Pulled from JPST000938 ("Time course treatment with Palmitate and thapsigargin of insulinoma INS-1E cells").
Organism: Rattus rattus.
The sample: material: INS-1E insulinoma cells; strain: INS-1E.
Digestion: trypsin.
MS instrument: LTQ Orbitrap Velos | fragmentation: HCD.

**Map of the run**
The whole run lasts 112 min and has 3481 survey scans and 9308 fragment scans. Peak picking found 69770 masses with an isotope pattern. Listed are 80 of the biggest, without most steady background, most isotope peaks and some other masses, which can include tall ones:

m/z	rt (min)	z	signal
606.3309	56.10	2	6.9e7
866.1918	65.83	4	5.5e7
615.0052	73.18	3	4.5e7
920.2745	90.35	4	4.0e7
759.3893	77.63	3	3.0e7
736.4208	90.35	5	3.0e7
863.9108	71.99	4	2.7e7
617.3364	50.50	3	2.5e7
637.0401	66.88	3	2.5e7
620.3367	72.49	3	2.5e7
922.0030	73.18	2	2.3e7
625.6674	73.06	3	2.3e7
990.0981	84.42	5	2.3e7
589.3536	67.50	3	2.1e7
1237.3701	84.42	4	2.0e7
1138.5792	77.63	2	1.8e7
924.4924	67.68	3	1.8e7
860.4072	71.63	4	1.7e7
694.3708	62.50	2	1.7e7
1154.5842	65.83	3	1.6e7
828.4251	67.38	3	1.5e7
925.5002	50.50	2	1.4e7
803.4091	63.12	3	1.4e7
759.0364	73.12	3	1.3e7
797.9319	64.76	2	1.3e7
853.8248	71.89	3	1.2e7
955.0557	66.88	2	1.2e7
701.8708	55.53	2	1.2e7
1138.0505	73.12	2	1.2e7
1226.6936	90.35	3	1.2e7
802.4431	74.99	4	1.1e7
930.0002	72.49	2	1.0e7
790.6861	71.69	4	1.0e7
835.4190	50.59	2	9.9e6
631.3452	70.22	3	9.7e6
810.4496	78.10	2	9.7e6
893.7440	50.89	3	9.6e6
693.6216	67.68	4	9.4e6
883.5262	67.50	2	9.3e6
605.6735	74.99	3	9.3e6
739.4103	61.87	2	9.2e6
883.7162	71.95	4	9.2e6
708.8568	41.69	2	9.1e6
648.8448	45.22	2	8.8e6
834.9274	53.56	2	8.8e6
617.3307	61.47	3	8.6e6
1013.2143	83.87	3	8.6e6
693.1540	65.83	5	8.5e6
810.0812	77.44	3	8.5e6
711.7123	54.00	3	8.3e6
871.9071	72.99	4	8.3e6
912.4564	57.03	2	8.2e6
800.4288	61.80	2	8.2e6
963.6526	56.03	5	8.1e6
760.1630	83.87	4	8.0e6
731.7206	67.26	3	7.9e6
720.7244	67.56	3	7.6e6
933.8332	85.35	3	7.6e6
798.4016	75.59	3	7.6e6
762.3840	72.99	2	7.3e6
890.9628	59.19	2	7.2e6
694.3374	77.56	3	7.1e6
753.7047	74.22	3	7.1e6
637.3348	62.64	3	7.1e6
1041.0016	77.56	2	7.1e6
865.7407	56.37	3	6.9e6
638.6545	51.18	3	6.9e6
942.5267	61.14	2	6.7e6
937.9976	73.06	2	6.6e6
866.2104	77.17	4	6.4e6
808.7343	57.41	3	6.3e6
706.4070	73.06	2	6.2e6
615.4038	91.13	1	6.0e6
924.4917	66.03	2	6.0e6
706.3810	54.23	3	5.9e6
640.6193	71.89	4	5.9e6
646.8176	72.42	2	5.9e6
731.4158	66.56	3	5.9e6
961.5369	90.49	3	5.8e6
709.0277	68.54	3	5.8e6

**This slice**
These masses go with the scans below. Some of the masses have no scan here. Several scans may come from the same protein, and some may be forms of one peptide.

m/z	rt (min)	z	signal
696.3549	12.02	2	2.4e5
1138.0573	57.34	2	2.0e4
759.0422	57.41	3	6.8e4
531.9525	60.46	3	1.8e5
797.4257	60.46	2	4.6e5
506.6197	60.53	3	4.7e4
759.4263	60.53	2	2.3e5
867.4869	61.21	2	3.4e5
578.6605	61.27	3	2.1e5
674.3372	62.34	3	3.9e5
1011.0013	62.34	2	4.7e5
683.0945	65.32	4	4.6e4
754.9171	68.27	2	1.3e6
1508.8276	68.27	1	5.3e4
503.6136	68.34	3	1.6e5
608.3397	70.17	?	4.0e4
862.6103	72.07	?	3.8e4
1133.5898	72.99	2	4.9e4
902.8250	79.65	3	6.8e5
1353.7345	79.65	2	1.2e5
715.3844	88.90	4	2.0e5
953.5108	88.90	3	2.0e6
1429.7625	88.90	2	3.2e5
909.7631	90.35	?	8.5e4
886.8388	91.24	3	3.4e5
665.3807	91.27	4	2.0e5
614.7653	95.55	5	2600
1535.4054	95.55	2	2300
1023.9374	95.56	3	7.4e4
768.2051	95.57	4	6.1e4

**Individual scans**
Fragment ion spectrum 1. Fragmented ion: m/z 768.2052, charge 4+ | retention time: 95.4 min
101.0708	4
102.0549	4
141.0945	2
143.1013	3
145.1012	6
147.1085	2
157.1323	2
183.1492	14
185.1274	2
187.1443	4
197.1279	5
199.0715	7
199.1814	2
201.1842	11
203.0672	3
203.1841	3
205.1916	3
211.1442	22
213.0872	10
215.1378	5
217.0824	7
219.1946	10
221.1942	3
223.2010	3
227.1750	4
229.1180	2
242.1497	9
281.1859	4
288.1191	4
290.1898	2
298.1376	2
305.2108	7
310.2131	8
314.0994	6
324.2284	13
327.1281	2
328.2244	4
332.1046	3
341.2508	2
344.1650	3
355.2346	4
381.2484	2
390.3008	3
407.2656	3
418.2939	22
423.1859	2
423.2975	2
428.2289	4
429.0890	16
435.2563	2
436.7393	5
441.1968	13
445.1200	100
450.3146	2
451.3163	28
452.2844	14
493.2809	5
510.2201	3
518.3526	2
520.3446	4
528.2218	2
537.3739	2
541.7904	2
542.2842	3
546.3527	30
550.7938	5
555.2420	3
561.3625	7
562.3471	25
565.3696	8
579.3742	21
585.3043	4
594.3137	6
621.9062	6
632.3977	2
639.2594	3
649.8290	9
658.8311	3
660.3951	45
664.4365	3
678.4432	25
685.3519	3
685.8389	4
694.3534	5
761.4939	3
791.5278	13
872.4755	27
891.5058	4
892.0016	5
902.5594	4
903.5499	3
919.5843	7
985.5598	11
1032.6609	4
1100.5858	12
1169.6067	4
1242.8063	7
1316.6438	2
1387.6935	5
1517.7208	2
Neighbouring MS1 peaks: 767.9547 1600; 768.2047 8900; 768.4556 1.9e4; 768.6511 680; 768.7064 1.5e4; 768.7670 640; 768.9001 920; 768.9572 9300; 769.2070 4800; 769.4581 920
Possible sequences:
* [iTRAQ8plex]-LQNPDLDSEALLTLPLLQLVQK[iTRAQ8plex] (0.99)
Assignments:
m/z 660.40: b3
m/z 546.35: b2
m/z 451.32: y1
m/z 872.48: b5
m/z 678.44: y3
m/z 562.35: y2-NH3
m/z 418.29: b1
m/z 579.37: y2
m/z 452.28: internal-PLLQ
m/z 441.20: internal-PDLD
m/z 791.53: y4
m/z 324.23: internal-LPL
m/z 1100.59: b7
m/z 985.56: b6
m/z 310.21: internal-LLT-H2O
m/z 565.37: internal-PLLQL
m/z 1242.81: y8
m/z 561.36: y2-H2O
m/z 305.21: intact tag
m/z 919.58: y5
m/z 314.10: internal-DSE-H2O
m/z 621.91: y8^2
m/z 1387.69: b10
m/z 328.22: internal-LLT
m/z 355.23: internal-LLQ
m/z 902.56: y5-NH3
m/z 101.07: immonium Q
m/z 288.12: internal-SEA
m/z 1169.61: b8-H2O
m/z 1032.66: y6
m/z 102.05: immonium E
m/z 390.30: a1
m/z 664.44: internal-PLLQLV
m/z 332.10: internal-DSE
m/z 903.55: y5-NH3 13C
m/z 327.13: internal-NPD
m/z 632.40: a3
m/z 290.19: y2^2
m/z 528.22: internal-PDLDS

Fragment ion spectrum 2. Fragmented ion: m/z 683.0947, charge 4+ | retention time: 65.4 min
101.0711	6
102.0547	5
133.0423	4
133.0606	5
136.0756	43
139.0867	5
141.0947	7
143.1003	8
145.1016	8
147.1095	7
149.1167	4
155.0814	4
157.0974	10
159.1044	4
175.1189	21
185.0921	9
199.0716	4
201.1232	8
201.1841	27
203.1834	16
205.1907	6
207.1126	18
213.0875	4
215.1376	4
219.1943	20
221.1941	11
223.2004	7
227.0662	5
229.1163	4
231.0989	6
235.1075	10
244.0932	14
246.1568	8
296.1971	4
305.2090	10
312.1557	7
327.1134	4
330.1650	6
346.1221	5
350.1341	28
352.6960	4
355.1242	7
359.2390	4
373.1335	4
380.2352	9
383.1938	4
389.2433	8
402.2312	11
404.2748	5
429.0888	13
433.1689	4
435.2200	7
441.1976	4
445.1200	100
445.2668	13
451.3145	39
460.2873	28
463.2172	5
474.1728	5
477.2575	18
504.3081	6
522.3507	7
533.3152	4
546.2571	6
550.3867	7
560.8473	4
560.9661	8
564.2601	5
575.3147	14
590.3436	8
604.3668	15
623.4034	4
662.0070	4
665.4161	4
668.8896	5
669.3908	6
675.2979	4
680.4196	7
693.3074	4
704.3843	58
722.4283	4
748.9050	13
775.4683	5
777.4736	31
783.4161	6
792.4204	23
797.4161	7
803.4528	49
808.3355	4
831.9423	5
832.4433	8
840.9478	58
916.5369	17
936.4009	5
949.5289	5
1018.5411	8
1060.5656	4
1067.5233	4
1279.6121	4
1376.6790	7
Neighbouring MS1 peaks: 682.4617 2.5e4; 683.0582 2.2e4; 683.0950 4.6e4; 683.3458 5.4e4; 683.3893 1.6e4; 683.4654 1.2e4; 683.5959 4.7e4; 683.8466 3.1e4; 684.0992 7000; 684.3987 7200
Possible sequences:
* YADLTEDQLPSC[Carbamidomethyl]ESLK[iTRAQ8plex]DTIAR (0.99)
Assignments:
m/z 840.95: y12^2
m/z 136.08: immonium Y
m/z 460.29: y4
m/z 350.13: b3
m/z 792.42: y11^2
m/z 175.12: y1
m/z 207.11: a2
m/z 604.37: y8^2
m/z 575.31: y5
m/z 748.91: y10^2
m/z 235.11: b2
m/z 305.21: intact tag
m/z 246.16: y2
m/z 560.97: y12^3
m/z 832.44: y12-H2O^2 13C
m/z 355.12: internal-EDQ-H2O
m/z 312.16: internal-DLT-H2O
m/z 435.22: a4
m/z 669.39: y9^2 13C
m/z 783.42: y11-H2O^2
m/z 546.26: b5-H2O
m/z 504.31: y6^2
m/z 330.17: internal-DLT
m/z 101.07: immonium Q
m/z 346.12: internal-TED
m/z 831.94: y12-H2O^2
m/z 936.40: b8
m/z 668.89: y9^2
m/z 102.05: immonium E
m/z 463.22: b4
m/z 564.26: b5
m/z 675.30: b6-H2O
m/z 133.04: immonium C(cam)
m/z 808.34: b7
m/z 373.13: internal-EDQ
m/z 359.24: y3
m/z 693.31: b6
m/z 560.85: y7^2

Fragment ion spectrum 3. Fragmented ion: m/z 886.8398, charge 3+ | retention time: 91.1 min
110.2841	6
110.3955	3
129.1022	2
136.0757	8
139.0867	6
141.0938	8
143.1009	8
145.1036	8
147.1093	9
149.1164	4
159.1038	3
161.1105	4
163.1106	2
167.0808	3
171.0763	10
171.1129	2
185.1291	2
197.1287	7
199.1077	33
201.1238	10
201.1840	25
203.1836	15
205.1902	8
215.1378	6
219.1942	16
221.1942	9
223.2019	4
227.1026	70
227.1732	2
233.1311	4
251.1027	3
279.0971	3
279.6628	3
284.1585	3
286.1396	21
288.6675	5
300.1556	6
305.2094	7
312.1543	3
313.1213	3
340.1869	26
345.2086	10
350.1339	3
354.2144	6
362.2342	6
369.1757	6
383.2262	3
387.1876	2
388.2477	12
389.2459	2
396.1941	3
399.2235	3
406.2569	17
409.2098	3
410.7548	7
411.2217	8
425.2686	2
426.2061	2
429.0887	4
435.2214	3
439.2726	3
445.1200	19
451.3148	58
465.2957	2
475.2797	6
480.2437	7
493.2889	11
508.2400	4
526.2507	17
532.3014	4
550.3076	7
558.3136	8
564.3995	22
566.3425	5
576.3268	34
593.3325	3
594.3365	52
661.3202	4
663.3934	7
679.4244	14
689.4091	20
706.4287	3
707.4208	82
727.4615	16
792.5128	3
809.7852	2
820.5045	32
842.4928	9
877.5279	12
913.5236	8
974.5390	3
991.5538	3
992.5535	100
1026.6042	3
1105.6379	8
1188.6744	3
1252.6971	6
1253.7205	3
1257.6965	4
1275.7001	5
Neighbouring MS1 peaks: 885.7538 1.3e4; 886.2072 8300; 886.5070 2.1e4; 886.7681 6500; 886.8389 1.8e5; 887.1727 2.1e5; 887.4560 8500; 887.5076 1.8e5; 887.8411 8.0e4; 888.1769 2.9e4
Possible sequences:
* [iTRAQ8plex]-TSTILGDITSIPELADYIK[iTRAQ8plex] (0.99)
Assignments:
m/z 992.55: b7
m/z 707.42: b4
m/z 227.10: internal-PE
m/z 451.31: y1
m/z 594.34: b3
m/z 576.33: b3-H2O
m/z 199.11: internal-PE-CO
m/z 820.50: b5
m/z 340.19: internal-IPE
m/z 564.40: y2
m/z 286.14: internal-LGD
m/z 689.41: b4-H2O
m/z 406.26: b1
m/z 526.25: internal-PELAD
m/z 727.46: y3
m/z 679.42: a4
m/z 877.53: b6
m/z 493.29: b2
m/z 201.12: internal-SI
m/z 842.49: y4
m/z 136.08: immonium Y
m/z 913.52: y5
m/z 411.22: internal-PELA
m/z 1105.64: b8
m/z 197.13: internal-TI-H2O
m/z 305.21: intact tag
m/z 215.14: internal-TI
m/z 1252.70: y8
m/z 300.16: internal-LAD
m/z 475.28: b2-H2O
m/z 566.34: a3
m/z 1275.70: b10-H2O
m/z 350.13: internal-ADY
m/z 974.54: b7-H2O
m/z 1026.60: y6
m/z 1253.72: y8 13C
m/z 251.10: internal-DY-CO
m/z 399.22: internal-ILGD
m/z 1188.67: b9-H2O
m/z 792.51: a5
m/z 279.10: internal-DY
m/z 171.11: internal-LG
m/z 387.19: internal-GDIT
m/z 465.30: a2
m/z 227.17: internal-IL
m/z 185.13: internal-LA

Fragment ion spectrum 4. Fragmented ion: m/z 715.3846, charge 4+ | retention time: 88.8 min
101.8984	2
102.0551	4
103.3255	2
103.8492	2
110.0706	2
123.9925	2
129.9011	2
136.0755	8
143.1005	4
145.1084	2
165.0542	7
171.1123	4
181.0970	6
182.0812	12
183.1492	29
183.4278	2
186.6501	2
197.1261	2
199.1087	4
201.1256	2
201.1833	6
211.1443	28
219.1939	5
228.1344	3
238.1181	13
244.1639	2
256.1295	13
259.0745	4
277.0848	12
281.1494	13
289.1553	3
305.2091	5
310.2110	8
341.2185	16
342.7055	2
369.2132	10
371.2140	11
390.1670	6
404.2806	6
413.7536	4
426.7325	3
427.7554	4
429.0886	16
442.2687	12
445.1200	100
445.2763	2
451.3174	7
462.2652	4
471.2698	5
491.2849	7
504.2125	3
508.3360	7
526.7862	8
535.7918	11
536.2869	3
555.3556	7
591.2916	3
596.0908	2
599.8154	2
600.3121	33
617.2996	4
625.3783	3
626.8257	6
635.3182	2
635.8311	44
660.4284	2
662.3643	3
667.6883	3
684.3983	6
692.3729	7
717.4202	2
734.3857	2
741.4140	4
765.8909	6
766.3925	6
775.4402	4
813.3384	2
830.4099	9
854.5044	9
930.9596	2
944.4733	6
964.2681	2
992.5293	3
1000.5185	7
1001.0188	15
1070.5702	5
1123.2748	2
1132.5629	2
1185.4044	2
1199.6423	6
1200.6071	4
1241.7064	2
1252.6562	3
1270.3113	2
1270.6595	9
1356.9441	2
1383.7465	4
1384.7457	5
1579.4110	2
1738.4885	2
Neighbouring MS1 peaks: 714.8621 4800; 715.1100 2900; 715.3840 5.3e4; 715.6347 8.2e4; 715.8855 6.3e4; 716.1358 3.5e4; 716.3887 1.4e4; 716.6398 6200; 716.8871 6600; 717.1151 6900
Possible sequences:
* [iTRAQ8plex]-HLEGLSEEAIM[Oxidation]ELNLPTGIPIVY (0.99)
Assignments:
m/z 635.83: b9^2
m/z 600.31: b8^2
m/z 341.22: internal-LNL
m/z 1001.02: b15^2 13C
m/z 281.15: y2
m/z 256.13: internal-PTG
m/z 238.12: internal-PTG-H2O
m/z 442.27: b1
m/z 182.08: y1
m/z 535.79: b7^2
m/z 371.21: b4^2
m/z 369.21: internal-LPTG
m/z 854.50: b5
m/z 830.41: b12^2
m/z 1270.66: b9
m/z 526.79: b7-H2O^2
m/z 310.21: internal-PIV
m/z 136.08: immonium Y
m/z 692.37: b10^2
m/z 1000.52: b15^2
m/z 555.36: b2
m/z 491.28: y4
m/z 766.39: b11^2 13C
m/z 684.40: b3
m/z 765.89: b11^2
m/z 390.17: internal-IM[Oxidation]E
m/z 626.83: b9-H2O^2
m/z 471.27: b6^2
m/z 1070.57: b7
m/z 305.21: intact tag
m/z 1384.75: b10 13C
m/z 462.27: b6-H2O^2
m/z 427.76: b5^2
m/z 102.06: immonium E
m/z 1383.75: b10
m/z 741.41: b4
m/z 536.29: b7^2 13C
m/z 1252.66: b9-H2O
m/z 504.21: internal-M[Oxidation]ELN
m/z 110.07: immonium H
m/z 342.71: b3^2

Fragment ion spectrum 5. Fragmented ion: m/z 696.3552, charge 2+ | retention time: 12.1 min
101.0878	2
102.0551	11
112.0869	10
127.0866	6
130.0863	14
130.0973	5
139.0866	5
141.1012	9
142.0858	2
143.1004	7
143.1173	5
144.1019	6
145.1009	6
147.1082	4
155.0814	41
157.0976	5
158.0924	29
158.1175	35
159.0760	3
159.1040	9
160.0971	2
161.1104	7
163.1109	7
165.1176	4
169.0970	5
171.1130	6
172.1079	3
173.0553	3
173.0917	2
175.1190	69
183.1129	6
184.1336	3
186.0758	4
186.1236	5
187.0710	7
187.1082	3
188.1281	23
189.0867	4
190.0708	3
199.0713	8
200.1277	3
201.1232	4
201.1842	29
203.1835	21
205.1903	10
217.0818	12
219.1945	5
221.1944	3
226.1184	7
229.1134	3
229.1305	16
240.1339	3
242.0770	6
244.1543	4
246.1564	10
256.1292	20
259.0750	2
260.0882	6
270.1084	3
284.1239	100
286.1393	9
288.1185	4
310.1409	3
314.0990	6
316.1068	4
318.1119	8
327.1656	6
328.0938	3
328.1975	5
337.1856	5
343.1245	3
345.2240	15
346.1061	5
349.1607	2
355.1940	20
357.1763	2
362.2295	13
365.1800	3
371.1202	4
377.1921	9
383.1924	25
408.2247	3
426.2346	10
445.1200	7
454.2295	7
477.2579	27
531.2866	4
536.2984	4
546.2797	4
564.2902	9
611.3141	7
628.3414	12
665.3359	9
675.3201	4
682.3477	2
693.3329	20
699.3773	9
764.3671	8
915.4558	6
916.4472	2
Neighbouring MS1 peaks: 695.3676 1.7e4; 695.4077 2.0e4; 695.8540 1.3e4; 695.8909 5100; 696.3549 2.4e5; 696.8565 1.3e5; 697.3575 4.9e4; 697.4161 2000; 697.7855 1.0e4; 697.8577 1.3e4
Possible sequences:
* [iTRAQ8plex]-GDSEAPGEVAR (0.99)
Assignments:
m/z 284.12: internal-PGE
m/z 175.12: y1
m/z 158.09: y1-NH3
m/z 477.26: b2
m/z 383.19: internal-PGEV
m/z 693.33: b4
m/z 229.13: y2-NH3
m/z 345.22: y3
m/z 362.23: b1
m/z 628.34: y6
m/z 102.06: immonium E
m/z 246.16: y2
m/z 112.09: immonium R-NH3
m/z 699.38: y7
m/z 564.29: b3
m/z 286.14: internal-GEV
m/z 665.34: a4
m/z 764.37: b5
m/z 454.23: internal-PGEVA
m/z 611.31: y6-NH3
m/z 226.12: internal-APG
m/z 915.46: y9
m/z 328.20: y3-NH3
m/z 288.12: internal-SEA
m/z 675.32: b4-H2O
m/z 531.29: y5
m/z 536.30: a3
m/z 546.28: b3-H2O
m/z 270.11: internal-SEA-H2O
m/z 357.18: internal-GEVA
m/z 916.45: y9 13C
m/z 682.35: y7-NH3

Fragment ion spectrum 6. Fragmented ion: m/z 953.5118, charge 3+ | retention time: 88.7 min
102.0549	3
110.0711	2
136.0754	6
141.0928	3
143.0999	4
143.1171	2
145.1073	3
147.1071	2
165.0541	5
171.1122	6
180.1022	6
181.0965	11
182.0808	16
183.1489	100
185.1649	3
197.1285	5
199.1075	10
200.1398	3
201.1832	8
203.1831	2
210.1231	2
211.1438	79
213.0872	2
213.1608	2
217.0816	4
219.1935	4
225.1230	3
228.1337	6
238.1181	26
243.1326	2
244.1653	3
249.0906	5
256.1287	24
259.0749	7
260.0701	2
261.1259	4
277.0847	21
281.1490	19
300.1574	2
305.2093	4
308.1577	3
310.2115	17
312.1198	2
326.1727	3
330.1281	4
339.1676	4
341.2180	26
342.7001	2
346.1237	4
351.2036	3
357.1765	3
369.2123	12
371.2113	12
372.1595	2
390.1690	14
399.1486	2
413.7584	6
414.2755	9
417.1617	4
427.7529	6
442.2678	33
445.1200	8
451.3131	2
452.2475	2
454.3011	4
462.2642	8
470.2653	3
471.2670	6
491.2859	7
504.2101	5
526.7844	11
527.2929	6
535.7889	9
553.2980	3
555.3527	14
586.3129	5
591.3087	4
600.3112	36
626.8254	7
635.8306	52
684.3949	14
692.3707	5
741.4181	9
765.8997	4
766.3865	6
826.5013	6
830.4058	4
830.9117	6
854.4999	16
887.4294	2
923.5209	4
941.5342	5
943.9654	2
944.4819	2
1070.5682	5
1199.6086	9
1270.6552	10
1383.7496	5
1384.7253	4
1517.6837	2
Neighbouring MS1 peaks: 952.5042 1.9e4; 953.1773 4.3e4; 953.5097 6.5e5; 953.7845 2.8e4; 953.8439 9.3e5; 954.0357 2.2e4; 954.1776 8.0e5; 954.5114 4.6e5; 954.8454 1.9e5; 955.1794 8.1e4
Same neutral mass as scan 4, at another charge and at about the same time. Recurring here: scan 4's b9^2, b10, b10^2, b11^2, b12^2, y1, y2 and y4.
Possible sequences:
* [iTRAQ8plex]-HLEGLSEEAIM[Oxidation]ELNLPTGIPIVY (0.99)
Assignments:
m/z 635.83: b9^2
m/z 600.31: b8^2
m/z 442.27: b1
m/z 341.22: internal-LNL
m/z 238.12: internal-PTG-H2O
m/z 256.13: internal-PTG
m/z 281.15: y2
m/z 310.21: internal-PIV
m/z 182.08: y1
m/z 854.50: b5
m/z 555.35: b2
m/z 684.39: b3
m/z 390.17: internal-IM[Oxidation]E
m/z 369.21: internal-LPTG
m/z 371.21: b4^2
m/z 526.78: b7-H2O^2
m/z 1270.66: b9
m/z 414.28: a1
m/z 535.79: b7^2
m/z 1199.61: b8
m/z 741.42: b4
m/z 462.26: b6-H2O^2
m/z 626.83: b9-H2O^2
m/z 491.29: y4
m/z 830.91: b12^2 13C
m/z 471.27: b6^2
m/z 826.50: a5
m/z 427.75: b5^2
m/z 527.29: b7-H2O^2 13C
m/z 136.08: immonium Y
m/z 692.37: b10^2
m/z 1383.75: b10
m/z 941.53: b6
m/z 1070.57: b7
m/z 504.21: internal-M[Oxidation]ELN
m/z 417.16: internal-SEEA
m/z 830.41: b12^2
m/z 305.21: intact tag
m/z 339.17: internal-ELN-H2O
m/z 923.52: b6-H2O
m/z 765.90: b11^2
m/z 346.12: internal-SEE
m/z 330.13: internal-EEA
m/z 591.31: b8-H2O^2
m/z 102.05: immonium E
m/z 357.18: internal-ELN
m/z 470.27: internal-ELNL
m/z 312.12: internal-EEA-H2O
m/z 372.16: internal-IM[Oxidation]E-H2O
m/z 300.16: internal-LEG
m/z 944.48: b14^2 13C
m/z 943.97: b14^2
m/z 342.70: b3^2
m/z 110.07: immonium H

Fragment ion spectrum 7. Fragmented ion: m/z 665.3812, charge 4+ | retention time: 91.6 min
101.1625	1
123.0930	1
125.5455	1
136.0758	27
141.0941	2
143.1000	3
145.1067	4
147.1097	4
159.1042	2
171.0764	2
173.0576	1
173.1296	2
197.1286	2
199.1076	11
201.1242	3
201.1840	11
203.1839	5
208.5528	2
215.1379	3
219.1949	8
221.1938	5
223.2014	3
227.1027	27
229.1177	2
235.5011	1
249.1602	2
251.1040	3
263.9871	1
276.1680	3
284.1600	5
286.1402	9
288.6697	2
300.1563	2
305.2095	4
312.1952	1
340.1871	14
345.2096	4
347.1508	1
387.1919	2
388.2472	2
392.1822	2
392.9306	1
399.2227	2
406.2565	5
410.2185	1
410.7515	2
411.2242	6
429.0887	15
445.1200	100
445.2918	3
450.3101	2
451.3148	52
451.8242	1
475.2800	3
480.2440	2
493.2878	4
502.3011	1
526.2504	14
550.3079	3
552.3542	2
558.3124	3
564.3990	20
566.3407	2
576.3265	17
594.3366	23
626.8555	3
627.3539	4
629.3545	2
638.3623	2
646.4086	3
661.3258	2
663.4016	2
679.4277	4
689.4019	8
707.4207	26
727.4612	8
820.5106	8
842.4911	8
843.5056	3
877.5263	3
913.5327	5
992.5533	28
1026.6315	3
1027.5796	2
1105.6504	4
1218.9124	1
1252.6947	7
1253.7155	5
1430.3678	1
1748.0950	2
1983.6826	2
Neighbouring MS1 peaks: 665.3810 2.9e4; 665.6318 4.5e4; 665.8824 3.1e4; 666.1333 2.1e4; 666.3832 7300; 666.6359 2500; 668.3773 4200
The same neutral mass as scan 3, at another charge and at about the same time. Shared peaks include that scan's b7, b8, y1, y2, y3, y4, y5 and y8.
Possible sequences:
* [iTRAQ8plex]-TSTILGDITSIPELADYIK[iTRAQ8plex] (0.99)
Assignments:
m/z 451.31: y1
m/z 992.55: b7
m/z 227.10: internal-PE
m/z 136.08: immonium Y
m/z 707.42: b4
m/z 594.34: b3
m/z 564.40: y2
m/z 576.33: b3-H2O
m/z 526.25: internal-PELAD
m/z 340.19: internal-IPE
m/z 199.11: internal-PE-CO
m/z 286.14: internal-LGD
m/z 820.51: b5
m/z 842.49: y4
m/z 727.46: y3
m/z 689.40: b4-H2O
m/z 1252.69: y8
m/z 411.22: internal-PELA
m/z 913.53: y5
m/z 406.26: b1
m/z 1253.72: y8 13C
m/z 1105.65: b8
m/z 305.21: intact tag
m/z 493.29: b2
m/z 679.43: a4
m/z 627.35: y8^2 13C
m/z 475.28: b2-H2O
m/z 626.86: y8^2
m/z 877.53: b6
m/z 215.14: internal-TI
m/z 843.51: y4 13C
m/z 201.12: internal-SI
m/z 566.34: a3
m/z 173.13: internal-SI-CO
m/z 197.13: internal-TI-H2O
m/z 300.16: internal-LAD
m/z 399.22: internal-ILGD
m/z 392.18: internal-DYI
m/z 387.19: internal-GDIT
m/z 229.12: internal-DI
m/z 173.06: internal-GD

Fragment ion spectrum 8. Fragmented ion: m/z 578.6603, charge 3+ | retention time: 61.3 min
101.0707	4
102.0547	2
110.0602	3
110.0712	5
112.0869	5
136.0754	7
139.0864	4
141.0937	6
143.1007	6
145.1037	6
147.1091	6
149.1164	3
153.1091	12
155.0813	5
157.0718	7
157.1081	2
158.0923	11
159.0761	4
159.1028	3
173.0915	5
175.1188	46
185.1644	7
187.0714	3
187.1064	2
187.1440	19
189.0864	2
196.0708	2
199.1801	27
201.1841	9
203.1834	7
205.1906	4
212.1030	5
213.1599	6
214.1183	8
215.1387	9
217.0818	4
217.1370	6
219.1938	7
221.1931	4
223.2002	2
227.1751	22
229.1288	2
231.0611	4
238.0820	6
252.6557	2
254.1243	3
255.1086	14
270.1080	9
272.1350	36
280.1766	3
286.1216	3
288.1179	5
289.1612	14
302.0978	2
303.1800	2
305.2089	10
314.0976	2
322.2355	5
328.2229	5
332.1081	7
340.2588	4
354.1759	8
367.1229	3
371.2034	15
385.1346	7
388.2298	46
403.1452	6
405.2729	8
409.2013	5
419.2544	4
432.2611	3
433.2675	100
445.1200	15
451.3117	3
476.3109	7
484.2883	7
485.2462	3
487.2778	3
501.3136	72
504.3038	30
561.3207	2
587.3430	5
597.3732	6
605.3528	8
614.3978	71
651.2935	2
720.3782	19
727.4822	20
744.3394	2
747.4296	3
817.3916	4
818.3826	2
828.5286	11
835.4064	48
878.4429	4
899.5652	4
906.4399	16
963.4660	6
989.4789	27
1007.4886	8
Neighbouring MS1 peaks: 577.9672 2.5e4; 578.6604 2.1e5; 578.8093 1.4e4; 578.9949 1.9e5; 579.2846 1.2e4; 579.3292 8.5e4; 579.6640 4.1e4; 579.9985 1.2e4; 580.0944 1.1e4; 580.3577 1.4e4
Possible sequences:
* [iTRAQ8plex]-QATDDATLLIVNR (0.99)
Assignments:
m/z 433.27: b1
m/z 501.31: y4
m/z 614.40: y5
m/z 835.41: b5
m/z 388.23: y3
m/z 175.12: y1
m/z 272.14: y2-NH3
m/z 504.30: b2
m/z 989.48: b7-H2O
m/z 199.18: internal-LL-CO
m/z 227.18: internal-LL
m/z 727.48: y6
m/z 720.38: b4
m/z 187.14: internal-TL-CO
m/z 906.44: b6
m/z 371.20: y3-NH3
m/z 289.16: y2
m/z 158.09: y1-NH3
m/z 828.53: y7
m/z 305.21: intact tag
m/z 215.14: internal-TL
m/z 270.11: internal-ATD-H2O
m/z 1007.49: b7
m/z 605.35: b3
m/z 405.27: a1
m/z 214.12: internal-VN
m/z 476.31: a2
m/z 332.11: internal-TDD
m/z 185.16: internal-IV-CO
m/z 484.29: y4-NH3
m/z 403.15: internal-ATDD
m/z 597.37: y5-NH3
m/z 213.16: internal-IV
m/z 587.34: b3-H2O
m/z 173.09: internal-AT
m/z 155.08: internal-AT-H2O
m/z 328.22: internal-TLL
m/z 288.12: internal-ATD
m/z 112.09: immonium R-NH3
m/z 217.08: internal-TD
m/z 231.06: internal-DD
m/z 159.08: internal-DA-CO
m/z 101.07: immonium Q
m/z 340.26: internal-LLI
m/z 817.39: b5-H2O
m/z 899.57: y8
m/z 878.44: a6
m/z 487.28: b2-NH3
m/z 187.07: internal-DA
m/z 302.10: internal-DDA
m/z 189.09: internal-TD-CO
m/z 157.11: y1-H2O
m/z 818.38: b5-NH3
m/z 314.10: internal-TDD-H2O

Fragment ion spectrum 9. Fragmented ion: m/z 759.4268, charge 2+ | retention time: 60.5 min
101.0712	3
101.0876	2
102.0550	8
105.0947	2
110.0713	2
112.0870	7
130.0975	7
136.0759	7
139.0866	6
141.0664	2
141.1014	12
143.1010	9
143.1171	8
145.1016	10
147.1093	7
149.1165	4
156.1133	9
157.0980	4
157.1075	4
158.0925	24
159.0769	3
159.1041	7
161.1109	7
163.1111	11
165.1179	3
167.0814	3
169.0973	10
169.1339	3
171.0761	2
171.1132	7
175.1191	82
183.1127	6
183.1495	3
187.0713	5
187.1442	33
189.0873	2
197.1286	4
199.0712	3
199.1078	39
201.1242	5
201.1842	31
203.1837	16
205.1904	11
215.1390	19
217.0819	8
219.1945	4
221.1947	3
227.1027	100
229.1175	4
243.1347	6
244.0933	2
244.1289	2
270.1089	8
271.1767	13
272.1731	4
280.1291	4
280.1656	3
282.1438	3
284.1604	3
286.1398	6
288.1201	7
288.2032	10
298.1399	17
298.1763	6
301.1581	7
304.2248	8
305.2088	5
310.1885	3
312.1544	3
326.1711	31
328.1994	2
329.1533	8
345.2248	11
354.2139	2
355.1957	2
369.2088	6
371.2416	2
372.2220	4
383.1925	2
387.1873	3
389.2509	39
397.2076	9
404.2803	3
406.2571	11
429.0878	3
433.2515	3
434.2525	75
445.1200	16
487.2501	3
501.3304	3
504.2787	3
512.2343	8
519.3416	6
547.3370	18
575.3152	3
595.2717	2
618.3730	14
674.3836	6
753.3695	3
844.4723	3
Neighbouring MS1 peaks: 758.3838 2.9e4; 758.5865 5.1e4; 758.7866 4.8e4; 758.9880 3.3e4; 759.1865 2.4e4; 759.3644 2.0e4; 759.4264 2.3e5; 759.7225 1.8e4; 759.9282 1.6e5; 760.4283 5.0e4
Possible sequences:
* [iTRAQ8plex]-ELAPEVADTLR (0.99)
Assignments:
m/z 175.12: y1
m/z 434.25: b1
m/z 389.25: y3
m/z 326.17: internal-PEV
m/z 158.09: y1-NH3
m/z 547.34: b2
m/z 298.14: internal-APE
m/z 618.37: b3
m/z 271.18: y2-NH3
m/z 406.26: a1
m/z 288.20: y2
m/z 397.21: internal-APEV
m/z 512.23: internal-PEVAD
m/z 270.11: internal-ADT-H2O
m/z 102.06: immonium E
m/z 112.09: immonium R-NH3
m/z 288.12: internal-ADT
m/z 286.14: internal-VAD
m/z 519.34: a2
m/z 674.38: y6
m/z 305.21: intact tag
m/z 280.13: internal-APE-H2O
m/z 372.22: y3-NH3
m/z 157.11: y1-H2O
m/z 844.47: b5
m/z 575.32: y5
m/z 387.19: internal-VADT
m/z 504.28: y4
m/z 487.25: y4-NH3
m/z 371.24: y3-H2O

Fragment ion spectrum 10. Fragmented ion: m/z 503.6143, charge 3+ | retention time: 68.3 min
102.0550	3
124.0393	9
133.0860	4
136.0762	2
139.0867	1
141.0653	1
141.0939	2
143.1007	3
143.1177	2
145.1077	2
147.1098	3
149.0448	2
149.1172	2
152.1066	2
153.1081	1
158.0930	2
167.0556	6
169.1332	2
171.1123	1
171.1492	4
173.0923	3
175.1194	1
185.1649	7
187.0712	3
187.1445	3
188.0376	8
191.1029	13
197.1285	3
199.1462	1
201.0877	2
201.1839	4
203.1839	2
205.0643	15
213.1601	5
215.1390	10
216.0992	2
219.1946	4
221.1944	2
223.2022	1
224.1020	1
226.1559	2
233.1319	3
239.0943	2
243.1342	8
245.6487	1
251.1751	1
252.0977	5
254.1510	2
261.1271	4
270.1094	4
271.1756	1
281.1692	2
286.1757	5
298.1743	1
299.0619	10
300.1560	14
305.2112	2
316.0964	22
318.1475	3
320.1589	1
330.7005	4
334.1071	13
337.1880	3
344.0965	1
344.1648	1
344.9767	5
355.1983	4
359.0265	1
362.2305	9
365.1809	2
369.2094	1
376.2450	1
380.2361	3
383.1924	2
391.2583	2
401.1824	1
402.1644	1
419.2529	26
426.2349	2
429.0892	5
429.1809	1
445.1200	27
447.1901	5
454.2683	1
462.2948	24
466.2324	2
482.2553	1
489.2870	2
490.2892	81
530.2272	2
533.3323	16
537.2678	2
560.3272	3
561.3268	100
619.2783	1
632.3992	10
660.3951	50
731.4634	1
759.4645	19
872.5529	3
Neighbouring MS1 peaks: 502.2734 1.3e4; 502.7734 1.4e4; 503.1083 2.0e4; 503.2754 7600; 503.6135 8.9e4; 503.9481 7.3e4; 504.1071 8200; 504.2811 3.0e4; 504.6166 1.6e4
Possible sequences:
* [iTRAQ8plex]-GGAAVVLEGM[Oxidation]LTA (0.99)
Assignments:
m/z 561.33: b4
m/z 490.29: b3
m/z 660.40: b5
m/z 419.25: b2
m/z 462.29: a3
m/z 316.10: internal-EGM[Oxidation]-H2O
m/z 759.46: b6
m/z 533.33: a4
m/z 205.06: internal-GM[Oxidation]
m/z 300.16: internal-LEG
m/z 334.11: internal-EGM[Oxidation]
m/z 191.10: y2
m/z 215.14: internal-LT
m/z 632.40: a5
m/z 362.23: b1
m/z 243.13: internal-LE
m/z 185.16: internal-VL-CO
m/z 286.18: y3-H2O
m/z 447.19: internal-LEGM[Oxidation]
m/z 213.16: internal-VL
m/z 261.13: internal-M[Oxidation]L
m/z 171.15: internal-VV-CO
m/z 197.13: internal-LT-H2O
m/z 233.13: internal-M[Oxidation]L-CO
m/z 872.55: b7
m/z 187.07: internal-EG
m/z 173.09: y2-H2O
m/z 318.15: internal-GM[Oxidation]L
m/z 187.14: internal-LT-CO
m/z 102.06: immonium E
m/z 305.21: intact tag
m/z 391.26: a2
m/z 143.12: internal-AV-CO
m/z 731.46: a6
m/z 199.15: internal-VV
m/z 619.28: y6-H2O
m/z 171.11: internal-AV

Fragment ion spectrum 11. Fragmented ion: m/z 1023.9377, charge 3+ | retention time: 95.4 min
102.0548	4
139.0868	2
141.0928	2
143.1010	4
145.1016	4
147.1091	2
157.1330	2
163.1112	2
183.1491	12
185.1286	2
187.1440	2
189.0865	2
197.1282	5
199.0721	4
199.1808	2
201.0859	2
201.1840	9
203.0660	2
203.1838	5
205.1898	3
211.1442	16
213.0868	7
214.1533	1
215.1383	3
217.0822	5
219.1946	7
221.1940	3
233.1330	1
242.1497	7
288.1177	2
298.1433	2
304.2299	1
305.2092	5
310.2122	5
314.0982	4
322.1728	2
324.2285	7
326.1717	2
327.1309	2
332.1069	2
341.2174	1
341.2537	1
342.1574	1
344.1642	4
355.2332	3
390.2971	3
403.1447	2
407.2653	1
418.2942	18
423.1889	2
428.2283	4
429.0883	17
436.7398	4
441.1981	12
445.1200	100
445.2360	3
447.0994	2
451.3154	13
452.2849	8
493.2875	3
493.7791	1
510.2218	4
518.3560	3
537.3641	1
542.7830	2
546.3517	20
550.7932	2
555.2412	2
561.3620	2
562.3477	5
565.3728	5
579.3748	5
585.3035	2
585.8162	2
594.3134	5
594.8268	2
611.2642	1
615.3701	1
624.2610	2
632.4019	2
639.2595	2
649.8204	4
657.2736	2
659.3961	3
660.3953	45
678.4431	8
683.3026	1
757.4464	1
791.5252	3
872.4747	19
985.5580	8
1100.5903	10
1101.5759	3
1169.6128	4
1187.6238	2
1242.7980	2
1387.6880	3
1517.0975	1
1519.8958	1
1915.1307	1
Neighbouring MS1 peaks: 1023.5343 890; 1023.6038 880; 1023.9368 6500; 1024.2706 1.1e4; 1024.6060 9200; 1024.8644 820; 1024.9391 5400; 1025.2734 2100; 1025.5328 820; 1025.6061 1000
The same neutral mass as scan 1, at another charge and at about the same time. Recurring here: scan 1's b6, b7, b10, y1, y2, y3, y4 and y8.
Possible sequences:
* [iTRAQ8plex]-LQNPDLDSEALLTLPLLQLVQK[iTRAQ8plex] (0.99)
Assignments:
m/z 660.40: b3
m/z 546.35: b2
m/z 872.47: b5
m/z 418.29: b1
m/z 451.32: y1
m/z 441.20: internal-PDLD
m/z 1100.59: b7
m/z 452.28: internal-PLLQ
m/z 985.56: b6
m/z 678.44: y3
m/z 324.23: internal-LPL
m/z 562.35: y2-NH3
m/z 579.37: y2
m/z 305.21: intact tag
m/z 565.37: internal-PLLQL
m/z 1169.61: b8-H2O
m/z 314.10: internal-DSE-H2O
m/z 102.05: immonium E
m/z 355.23: internal-LLQ
m/z 791.53: y4
m/z 390.30: a1
m/z 1101.58: b7 13C
m/z 518.36: a2
m/z 1387.69: b10
m/z 561.36: y2-H2O
m/z 326.17: internal-PDL
m/z 288.12: internal-SEA
m/z 1242.80: y8
m/z 332.11: internal-DSE
m/z 327.13: internal-NPD
m/z 632.40: a3
m/z 1187.62: b8
m/z 403.14: internal-DSEA
m/z 657.27: internal-PDLDSE
m/z 757.45: b4
m/z 341.22: internal-QLV

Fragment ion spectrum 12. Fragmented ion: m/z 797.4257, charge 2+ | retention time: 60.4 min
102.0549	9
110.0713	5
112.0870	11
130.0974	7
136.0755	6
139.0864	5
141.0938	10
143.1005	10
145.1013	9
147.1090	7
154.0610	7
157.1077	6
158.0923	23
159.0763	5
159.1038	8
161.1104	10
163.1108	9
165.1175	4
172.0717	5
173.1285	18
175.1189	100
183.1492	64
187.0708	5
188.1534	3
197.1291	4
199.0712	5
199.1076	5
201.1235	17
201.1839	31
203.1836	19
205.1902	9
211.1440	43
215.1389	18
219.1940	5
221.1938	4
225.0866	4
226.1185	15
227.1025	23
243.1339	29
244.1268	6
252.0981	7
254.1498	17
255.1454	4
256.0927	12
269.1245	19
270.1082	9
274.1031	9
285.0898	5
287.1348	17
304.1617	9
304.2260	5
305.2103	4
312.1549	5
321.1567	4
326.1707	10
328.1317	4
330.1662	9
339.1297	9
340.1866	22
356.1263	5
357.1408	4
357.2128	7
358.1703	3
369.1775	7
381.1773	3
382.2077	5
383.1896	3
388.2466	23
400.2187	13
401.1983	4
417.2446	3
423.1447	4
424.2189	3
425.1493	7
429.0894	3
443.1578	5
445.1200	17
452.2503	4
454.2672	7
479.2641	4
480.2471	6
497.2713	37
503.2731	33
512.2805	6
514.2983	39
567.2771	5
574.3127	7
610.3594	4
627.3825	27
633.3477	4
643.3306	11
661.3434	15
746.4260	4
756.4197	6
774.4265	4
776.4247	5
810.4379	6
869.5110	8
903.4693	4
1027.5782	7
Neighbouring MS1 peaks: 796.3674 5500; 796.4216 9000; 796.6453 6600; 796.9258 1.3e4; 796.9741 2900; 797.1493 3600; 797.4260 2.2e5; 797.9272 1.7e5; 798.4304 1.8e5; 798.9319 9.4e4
Possible sequences:
* [iTRAQ8plex]-M[Oxidation]DASLEIPLER (0.99)
Assignments:
m/z 175.12: y1
m/z 514.30: y4
m/z 497.27: y4-NH3
m/z 503.27: b2-CH4SO
m/z 627.38: y5
m/z 158.09: y1-NH3
m/z 340.19: internal-EIP
m/z 287.13: y2-NH3
m/z 661.34: b4-CH4SO
m/z 400.22: y3-NH3
m/z 256.09: internal-DAS-H2O
m/z 112.09: immonium R-NH3
m/z 274.10: internal-DAS
m/z 304.16: y2
m/z 102.05: immonium E
m/z 330.17: internal-SLE
m/z 869.51: y7
m/z 574.31: b3-CH4SO
m/z 1027.58: y9
m/z 756.42: y6
m/z 157.11: y1-H2O
m/z 312.15: internal-SLE-H2O
m/z 567.28: b2
m/z 903.47: b6-CH4SO
m/z 401.20: internal-ASLE
m/z 305.21: intact tag
m/z 610.36: y5-NH3
m/z 452.25: b1
m/z 774.43: b5-CH4SO
m/z 417.24: y3

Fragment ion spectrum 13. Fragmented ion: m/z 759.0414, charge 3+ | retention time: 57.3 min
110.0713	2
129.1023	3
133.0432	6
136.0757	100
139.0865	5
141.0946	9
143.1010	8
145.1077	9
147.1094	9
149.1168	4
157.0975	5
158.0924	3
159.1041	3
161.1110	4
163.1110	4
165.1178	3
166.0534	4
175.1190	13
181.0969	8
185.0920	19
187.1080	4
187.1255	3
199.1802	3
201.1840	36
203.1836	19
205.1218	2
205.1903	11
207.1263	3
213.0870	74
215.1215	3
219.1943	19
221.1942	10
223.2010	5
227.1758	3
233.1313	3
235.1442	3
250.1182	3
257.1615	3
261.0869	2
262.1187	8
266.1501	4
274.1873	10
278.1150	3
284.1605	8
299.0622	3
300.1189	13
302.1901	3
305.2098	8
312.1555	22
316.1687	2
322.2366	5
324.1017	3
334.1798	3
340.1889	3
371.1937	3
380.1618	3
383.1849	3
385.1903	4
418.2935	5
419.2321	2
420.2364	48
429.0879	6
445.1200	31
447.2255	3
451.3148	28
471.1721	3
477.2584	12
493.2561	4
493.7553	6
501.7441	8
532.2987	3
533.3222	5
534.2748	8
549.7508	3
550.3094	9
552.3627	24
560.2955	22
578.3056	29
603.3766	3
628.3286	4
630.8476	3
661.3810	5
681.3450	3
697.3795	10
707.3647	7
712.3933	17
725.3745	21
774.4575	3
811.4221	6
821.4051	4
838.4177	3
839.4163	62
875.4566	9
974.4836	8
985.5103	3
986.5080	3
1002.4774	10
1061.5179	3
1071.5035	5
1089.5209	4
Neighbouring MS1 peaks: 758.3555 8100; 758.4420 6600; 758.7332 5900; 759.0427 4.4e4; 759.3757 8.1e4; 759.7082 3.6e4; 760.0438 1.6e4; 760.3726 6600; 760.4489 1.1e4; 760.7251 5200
Possible sequences:
* [iTRAQ8plex]-DGTFNYSPDVYC[Carbamidomethyl]TK[iTRAQ8plex] (0.99)
Assignments:
m/z 136.08: immonium Y
m/z 213.09: internal-PD
m/z 839.42: b5
m/z 420.24: b1
m/z 578.31: b3
m/z 451.31: y1
m/z 552.36: y2
m/z 560.30: b3-H2O
m/z 312.16: internal-PDV
m/z 725.37: b4
m/z 185.09: internal-SP
m/z 712.39: y3
m/z 300.12: internal-SPD
m/z 477.26: b2
m/z 697.38: a4
m/z 1002.48: b6
m/z 875.46: y4
m/z 550.31: a3
m/z 305.21: intact tag
m/z 974.48: a6
m/z 262.12: internal-FN
m/z 707.36: b4-H2O
m/z 133.04: immonium C(cam)
m/z 811.42: a5
m/z 1071.50: b7-H2O
m/z 157.10: internal-SP-CO
m/z 821.41: b5-H2O
m/z 324.10: internal-YC[Carbamidomethyl]
m/z 250.12: internal-NY-CO
m/z 278.12: internal-NY

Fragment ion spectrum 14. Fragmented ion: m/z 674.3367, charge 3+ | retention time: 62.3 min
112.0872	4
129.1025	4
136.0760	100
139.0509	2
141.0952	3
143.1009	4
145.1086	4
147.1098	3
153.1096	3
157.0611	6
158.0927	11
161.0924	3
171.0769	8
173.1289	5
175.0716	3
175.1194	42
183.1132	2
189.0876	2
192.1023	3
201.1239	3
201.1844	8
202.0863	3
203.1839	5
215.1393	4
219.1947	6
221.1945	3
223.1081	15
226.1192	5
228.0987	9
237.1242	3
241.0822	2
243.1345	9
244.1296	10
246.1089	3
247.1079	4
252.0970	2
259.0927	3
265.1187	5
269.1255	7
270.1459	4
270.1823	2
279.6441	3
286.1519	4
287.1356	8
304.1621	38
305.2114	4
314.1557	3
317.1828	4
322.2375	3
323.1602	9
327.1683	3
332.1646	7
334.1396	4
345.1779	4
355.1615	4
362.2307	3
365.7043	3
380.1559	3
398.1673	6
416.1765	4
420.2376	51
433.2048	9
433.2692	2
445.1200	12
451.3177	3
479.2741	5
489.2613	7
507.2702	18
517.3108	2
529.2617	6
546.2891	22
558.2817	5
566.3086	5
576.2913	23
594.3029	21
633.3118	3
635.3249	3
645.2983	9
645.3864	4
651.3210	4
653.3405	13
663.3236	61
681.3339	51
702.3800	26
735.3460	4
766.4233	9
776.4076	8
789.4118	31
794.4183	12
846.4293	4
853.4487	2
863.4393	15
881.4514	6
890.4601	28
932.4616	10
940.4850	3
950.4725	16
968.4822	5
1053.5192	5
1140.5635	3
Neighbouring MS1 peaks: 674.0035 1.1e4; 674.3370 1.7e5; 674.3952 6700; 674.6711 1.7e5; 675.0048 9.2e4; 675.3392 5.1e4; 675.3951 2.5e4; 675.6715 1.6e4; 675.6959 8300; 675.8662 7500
Possible sequences:
* [iTRAQ8plex]-DSSSLSSYTSGVLEER (0.99)
Assignments:
m/z 136.08: immonium Y
m/z 663.32: b4-H2O
m/z 420.24: b1
m/z 681.33: b4
m/z 175.12: y1
m/z 304.16: y2
m/z 789.41: y7
m/z 890.46: y8
m/z 702.38: y6
m/z 576.29: b3-H2O
m/z 546.29: y4
m/z 594.30: b3
m/z 507.27: b2
m/z 950.47: b7-H2O
m/z 863.44: b6-H2O
m/z 653.34: a4
m/z 794.42: b5
m/z 158.09: y1-NH3
m/z 244.13: internal-SGV
m/z 433.20: y3
m/z 766.42: a5
m/z 228.10: internal-TSG-H2O
m/z 243.13: internal-LE
m/z 287.14: y2-NH3
m/z 776.41: b5-H2O
m/z 171.08: internal-TS-H2O
m/z 489.26: b2-H2O
m/z 881.45: b6
m/z 157.06: internal-SS-H2O
m/z 529.26: y4-NH3
m/z 566.31: a3
m/z 173.13: internal-SL-CO
m/z 1053.52: y9
m/z 265.12: internal-YT
m/z 226.12: internal-SGV-H2O
m/z 479.27: a2
m/z 968.48: b7
m/z 345.18: internal-TSGV
m/z 215.14: internal-LE-CO
m/z 305.21: intact tag
m/z 286.15: y2-H2O
m/z 112.09: immonium R-NH3
m/z 416.18: y3-NH3
m/z 247.11: internal-YT-H2O
m/z 246.11: internal-TSG
m/z 161.09: internal-TS-CO
m/z 237.12: internal-YT-CO
m/z 1140.56: y10
m/z 175.07: internal-SS
m/z 259.09: internal-EE
m/z 201.12: internal-SL
m/z 940.49: a7
m/z 853.45: a6
m/z 189.09: internal-TS
m/z 270.18: internal-GVL
m/z 241.08: internal-EE-H2O
m/z 183.11: internal-SL-H2O

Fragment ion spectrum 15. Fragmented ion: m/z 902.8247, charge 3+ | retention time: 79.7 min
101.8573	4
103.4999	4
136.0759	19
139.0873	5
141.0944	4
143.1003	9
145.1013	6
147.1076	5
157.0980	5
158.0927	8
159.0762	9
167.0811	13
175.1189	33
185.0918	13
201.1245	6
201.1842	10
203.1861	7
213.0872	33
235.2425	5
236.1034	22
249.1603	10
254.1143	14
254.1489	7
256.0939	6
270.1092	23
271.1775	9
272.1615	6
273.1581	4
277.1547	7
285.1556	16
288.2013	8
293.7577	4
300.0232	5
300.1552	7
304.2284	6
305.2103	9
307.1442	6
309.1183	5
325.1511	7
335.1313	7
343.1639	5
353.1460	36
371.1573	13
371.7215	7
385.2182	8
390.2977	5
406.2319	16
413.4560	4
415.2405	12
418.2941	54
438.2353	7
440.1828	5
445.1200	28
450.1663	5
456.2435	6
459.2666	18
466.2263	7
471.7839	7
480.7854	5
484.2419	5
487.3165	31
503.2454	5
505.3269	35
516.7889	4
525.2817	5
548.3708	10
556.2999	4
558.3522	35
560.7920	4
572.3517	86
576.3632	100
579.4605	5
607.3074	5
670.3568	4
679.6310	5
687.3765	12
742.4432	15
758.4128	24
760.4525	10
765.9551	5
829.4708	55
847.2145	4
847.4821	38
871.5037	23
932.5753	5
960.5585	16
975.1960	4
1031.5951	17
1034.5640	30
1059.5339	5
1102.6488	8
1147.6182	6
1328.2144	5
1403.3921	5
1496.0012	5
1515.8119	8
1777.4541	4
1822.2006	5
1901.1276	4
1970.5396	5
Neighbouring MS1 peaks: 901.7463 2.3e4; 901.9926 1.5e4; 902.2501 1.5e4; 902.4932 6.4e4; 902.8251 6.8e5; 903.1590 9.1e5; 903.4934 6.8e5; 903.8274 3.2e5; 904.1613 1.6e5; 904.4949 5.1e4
Possible sequences:
* [iTRAQ8plex]-LSAPSSLAASPDGTLYIADLGNIR (0.99)
Assignments:
m/z 576.36: b3
m/z 572.35: y5
m/z 829.47: b6-H2O
m/z 418.29: b1
m/z 847.48: b6
m/z 558.35: b3-H2O
m/z 505.33: b2
m/z 175.12: y1
m/z 213.09: internal-PD
m/z 487.32: b2-H2O
m/z 1034.56: y9
m/z 758.41: y7
m/z 270.11: internal-PDG
m/z 871.50: y8
m/z 136.08: immonium Y
m/z 459.27: y4
m/z 1031.60: b8
m/z 285.16: internal-LGN
m/z 960.56: b7
m/z 742.44: b5-H2O
m/z 185.09: internal-PS
m/z 371.16: internal-ASPD
m/z 167.08: internal-PS-H2O
m/z 687.38: y6
m/z 760.45: b5
m/z 249.16: internal-LY-CO
m/z 548.37: a3
m/z 159.08: internal-SA
m/z 271.18: y2-NH3
m/z 305.21: intact tag
m/z 385.22: y3-NH3
m/z 1102.65: b9
m/z 158.09: y1-NH3
m/z 288.20: y2
m/z 300.16: internal-IAD
m/z 277.15: internal-LY
m/z 254.15: internal-SLA-H2O
m/z 201.12: internal-SL
m/z 272.16: internal-SLA
m/z 456.24: internal-PSSLA
m/z 157.10: internal-PS-CO
m/z 932.58: a7
m/z 343.16: internal-SAPS
m/z 390.30: a1
m/z 484.24: internal-PDGTL
m/z 670.36: y6-NH3

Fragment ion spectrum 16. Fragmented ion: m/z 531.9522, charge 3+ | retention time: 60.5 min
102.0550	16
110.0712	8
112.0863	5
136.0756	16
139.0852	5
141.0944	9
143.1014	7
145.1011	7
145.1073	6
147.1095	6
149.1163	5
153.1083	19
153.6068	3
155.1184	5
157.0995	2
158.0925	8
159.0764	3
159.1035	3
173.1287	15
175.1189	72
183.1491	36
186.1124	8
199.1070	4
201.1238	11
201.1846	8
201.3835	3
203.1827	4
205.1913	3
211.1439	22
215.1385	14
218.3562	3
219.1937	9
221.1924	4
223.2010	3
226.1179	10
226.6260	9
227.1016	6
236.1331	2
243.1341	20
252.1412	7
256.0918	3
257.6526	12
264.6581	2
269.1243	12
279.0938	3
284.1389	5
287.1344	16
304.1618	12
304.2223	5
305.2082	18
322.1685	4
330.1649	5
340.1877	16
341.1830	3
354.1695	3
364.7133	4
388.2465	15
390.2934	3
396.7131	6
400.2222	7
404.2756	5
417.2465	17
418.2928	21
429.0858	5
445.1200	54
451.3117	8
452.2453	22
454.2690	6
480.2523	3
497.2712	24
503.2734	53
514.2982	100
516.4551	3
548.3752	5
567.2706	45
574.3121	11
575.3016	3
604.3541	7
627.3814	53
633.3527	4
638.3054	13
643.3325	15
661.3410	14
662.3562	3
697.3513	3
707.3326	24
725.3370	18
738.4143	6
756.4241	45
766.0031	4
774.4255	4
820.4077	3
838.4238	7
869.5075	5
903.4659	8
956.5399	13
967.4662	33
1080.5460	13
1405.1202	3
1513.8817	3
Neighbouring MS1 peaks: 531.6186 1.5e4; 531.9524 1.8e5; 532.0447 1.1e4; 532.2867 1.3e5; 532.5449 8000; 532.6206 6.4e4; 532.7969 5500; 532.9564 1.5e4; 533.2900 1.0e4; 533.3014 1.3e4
Same neutral mass as scan 12, in a different charge state and at about the same time. The peaks in common include scan 12's b2, y1, y2, y3, y4, y5, y6 and y7.
Possible sequences:
* [iTRAQ8plex]-M[Oxidation]DASLEIPLER (0.99)
Assignments:
m/z 514.30: y4
m/z 175.12: y1
m/z 627.38: y5
m/z 503.27: b2-CH4SO
m/z 756.42: y6
m/z 567.27: b2
m/z 183.15: internal-IP-CO
m/z 967.47: b6
m/z 497.27: y4-NH3
m/z 707.33: b4-H2O
m/z 452.25: b1
m/z 211.14: internal-IP
m/z 243.13: internal-LE
m/z 725.34: b4
m/z 305.21: intact tag
m/z 417.25: y3
m/z 287.13: y2-NH3
m/z 340.19: internal-EIP
m/z 102.06: immonium E
m/z 173.13: internal-SL-CO
m/z 215.14: internal-LE-CO
m/z 661.34: b4-CH4SO
m/z 956.54: y8
m/z 1080.55: b7
m/z 638.31: b3
m/z 304.16: y2
m/z 257.65: y4^2
m/z 201.12: internal-SL
m/z 574.31: b3-CH4SO
m/z 903.47: b6-CH4SO
m/z 158.09: y1-NH3
m/z 400.22: y3-NH3
m/z 838.42: b5
m/z 738.41: y6-H2O
m/z 112.09: immonium R-NH3
m/z 869.51: y7
m/z 330.16: internal-SLE
m/z 774.43: b5-CH4SO
m/z 159.08: internal-AS
m/z 820.41: b5-H2O
m/z 697.35: a4

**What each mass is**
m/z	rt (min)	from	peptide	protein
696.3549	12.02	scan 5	[iTRAQ8plex]-GDSEAPGEVAR	Rnf40
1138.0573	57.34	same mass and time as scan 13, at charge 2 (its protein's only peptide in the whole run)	[iTRAQ8plex]-DGTFNYSPDVYC[Carbamidomethyl]TK[iTRAQ8plex]	Unk (rests on one peptide)
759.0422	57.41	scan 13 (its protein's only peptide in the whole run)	[iTRAQ8plex]-DGTFNYSPDVYC[Carbamidomethyl]TK[iTRAQ8plex]	Unk (rests on one peptide)
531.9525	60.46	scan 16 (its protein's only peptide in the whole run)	[iTRAQ8plex]-M[Oxidation]DASLEIPLER	Ints13 (rests on one peptide)
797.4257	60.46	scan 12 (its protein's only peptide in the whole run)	[iTRAQ8plex]-M[Oxidation]DASLEIPLER	Ints13 (rests on one peptide)
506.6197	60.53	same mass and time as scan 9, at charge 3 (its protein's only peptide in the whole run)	[iTRAQ8plex]-ELAPEVADTLR	Polr1b (rests on one peptide)
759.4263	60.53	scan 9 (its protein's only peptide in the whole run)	[iTRAQ8plex]-ELAPEVADTLR	Polr1b (rests on one peptide)
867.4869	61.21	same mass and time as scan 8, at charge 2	[iTRAQ8plex]-QATDDATLLIVNR	Rnf40
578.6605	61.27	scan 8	[iTRAQ8plex]-QATDDATLLIVNR	Rnf40
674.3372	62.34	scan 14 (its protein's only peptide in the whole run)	[iTRAQ8plex]-DSSSLSSYTSGVLEER	Cdc42ep4 (rests on one peptide)
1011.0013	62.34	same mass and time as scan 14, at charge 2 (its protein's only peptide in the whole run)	[iTRAQ8plex]-DSSSLSSYTSGVLEER	Cdc42ep4 (rests on one peptide)
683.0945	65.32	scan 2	YADLTEDQLPSC[Carbamidomethyl]ESLK[iTRAQ8plex]DTIAR	Pgam1
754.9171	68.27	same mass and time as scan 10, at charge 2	[iTRAQ8plex]-GGAAVVLEGM[Oxidation]LTA	Pbld
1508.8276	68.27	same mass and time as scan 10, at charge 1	[iTRAQ8plex]-GGAAVVLEGM[Oxidation]LTA	Pbld
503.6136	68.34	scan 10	[iTRAQ8plex]-GGAAVVLEGM[Oxidation]LTA	Pbld
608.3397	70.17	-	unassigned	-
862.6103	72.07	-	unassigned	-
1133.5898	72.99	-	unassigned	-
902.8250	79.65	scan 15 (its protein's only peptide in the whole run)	[iTRAQ8plex]-LSAPSSLAASPDGTLYIADLGNIR	Tenm3 (rests on one peptide)
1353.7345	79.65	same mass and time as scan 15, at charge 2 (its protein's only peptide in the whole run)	[iTRAQ8plex]-LSAPSSLAASPDGTLYIADLGNIR	Tenm3 (rests on one peptide)
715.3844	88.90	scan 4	[iTRAQ8plex]-HLEGLSEEAIM[Oxidation]ELNLPTGIPIVY	Pgam1
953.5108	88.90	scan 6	[iTRAQ8plex]-HLEGLSEEAIM[Oxidation]ELNLPTGIPIVY	Pgam1
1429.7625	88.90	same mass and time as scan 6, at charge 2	[iTRAQ8plex]-HLEGLSEEAIM[Oxidation]ELNLPTGIPIVY	Pgam1
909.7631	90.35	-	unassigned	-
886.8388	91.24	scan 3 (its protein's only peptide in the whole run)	[iTRAQ8plex]-TSTILGDITSIPELADYIK[iTRAQ8plex]	Fermt2 (rests on one peptide)
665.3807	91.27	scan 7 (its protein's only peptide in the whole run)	[iTRAQ8plex]-TSTILGDITSIPELADYIK[iTRAQ8plex]	Fermt2 (rests on one peptide)
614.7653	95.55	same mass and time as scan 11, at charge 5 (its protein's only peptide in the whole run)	[iTRAQ8plex]-LQNPDLDSEALLTLPLLQLVQK[iTRAQ8plex]	Faah (rests on one peptide)
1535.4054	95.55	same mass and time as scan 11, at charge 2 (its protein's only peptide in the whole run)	[iTRAQ8plex]-LQNPDLDSEALLTLPLLQLVQK[iTRAQ8plex]	Faah (rests on one peptide)
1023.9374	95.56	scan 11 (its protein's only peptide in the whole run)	[iTRAQ8plex]-LQNPDLDSEALLTLPLLQLVQK[iTRAQ8plex]	Faah (rests on one peptide)
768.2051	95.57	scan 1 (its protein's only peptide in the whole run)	[iTRAQ8plex]-LQNPDLDSEALLTLPLLQLVQK[iTRAQ8plex]	Faah (rests on one peptide)

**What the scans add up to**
- Scans 2, 4 and 6: 2 peptides of Phosphoglycerate mutase 1 (Pgam1, P25113, Rattus norvegicus). These scans cover residues 142-162 and 196-218 of its 254 residues.
- Scans 5 and 8: 2 peptides of E3 ubiquitin-protein ligase BRE1B (Rnf40, Q8CJB9, Rattus norvegicus). These scans cover residues 84-96 and 218-228 of its 1002 residues.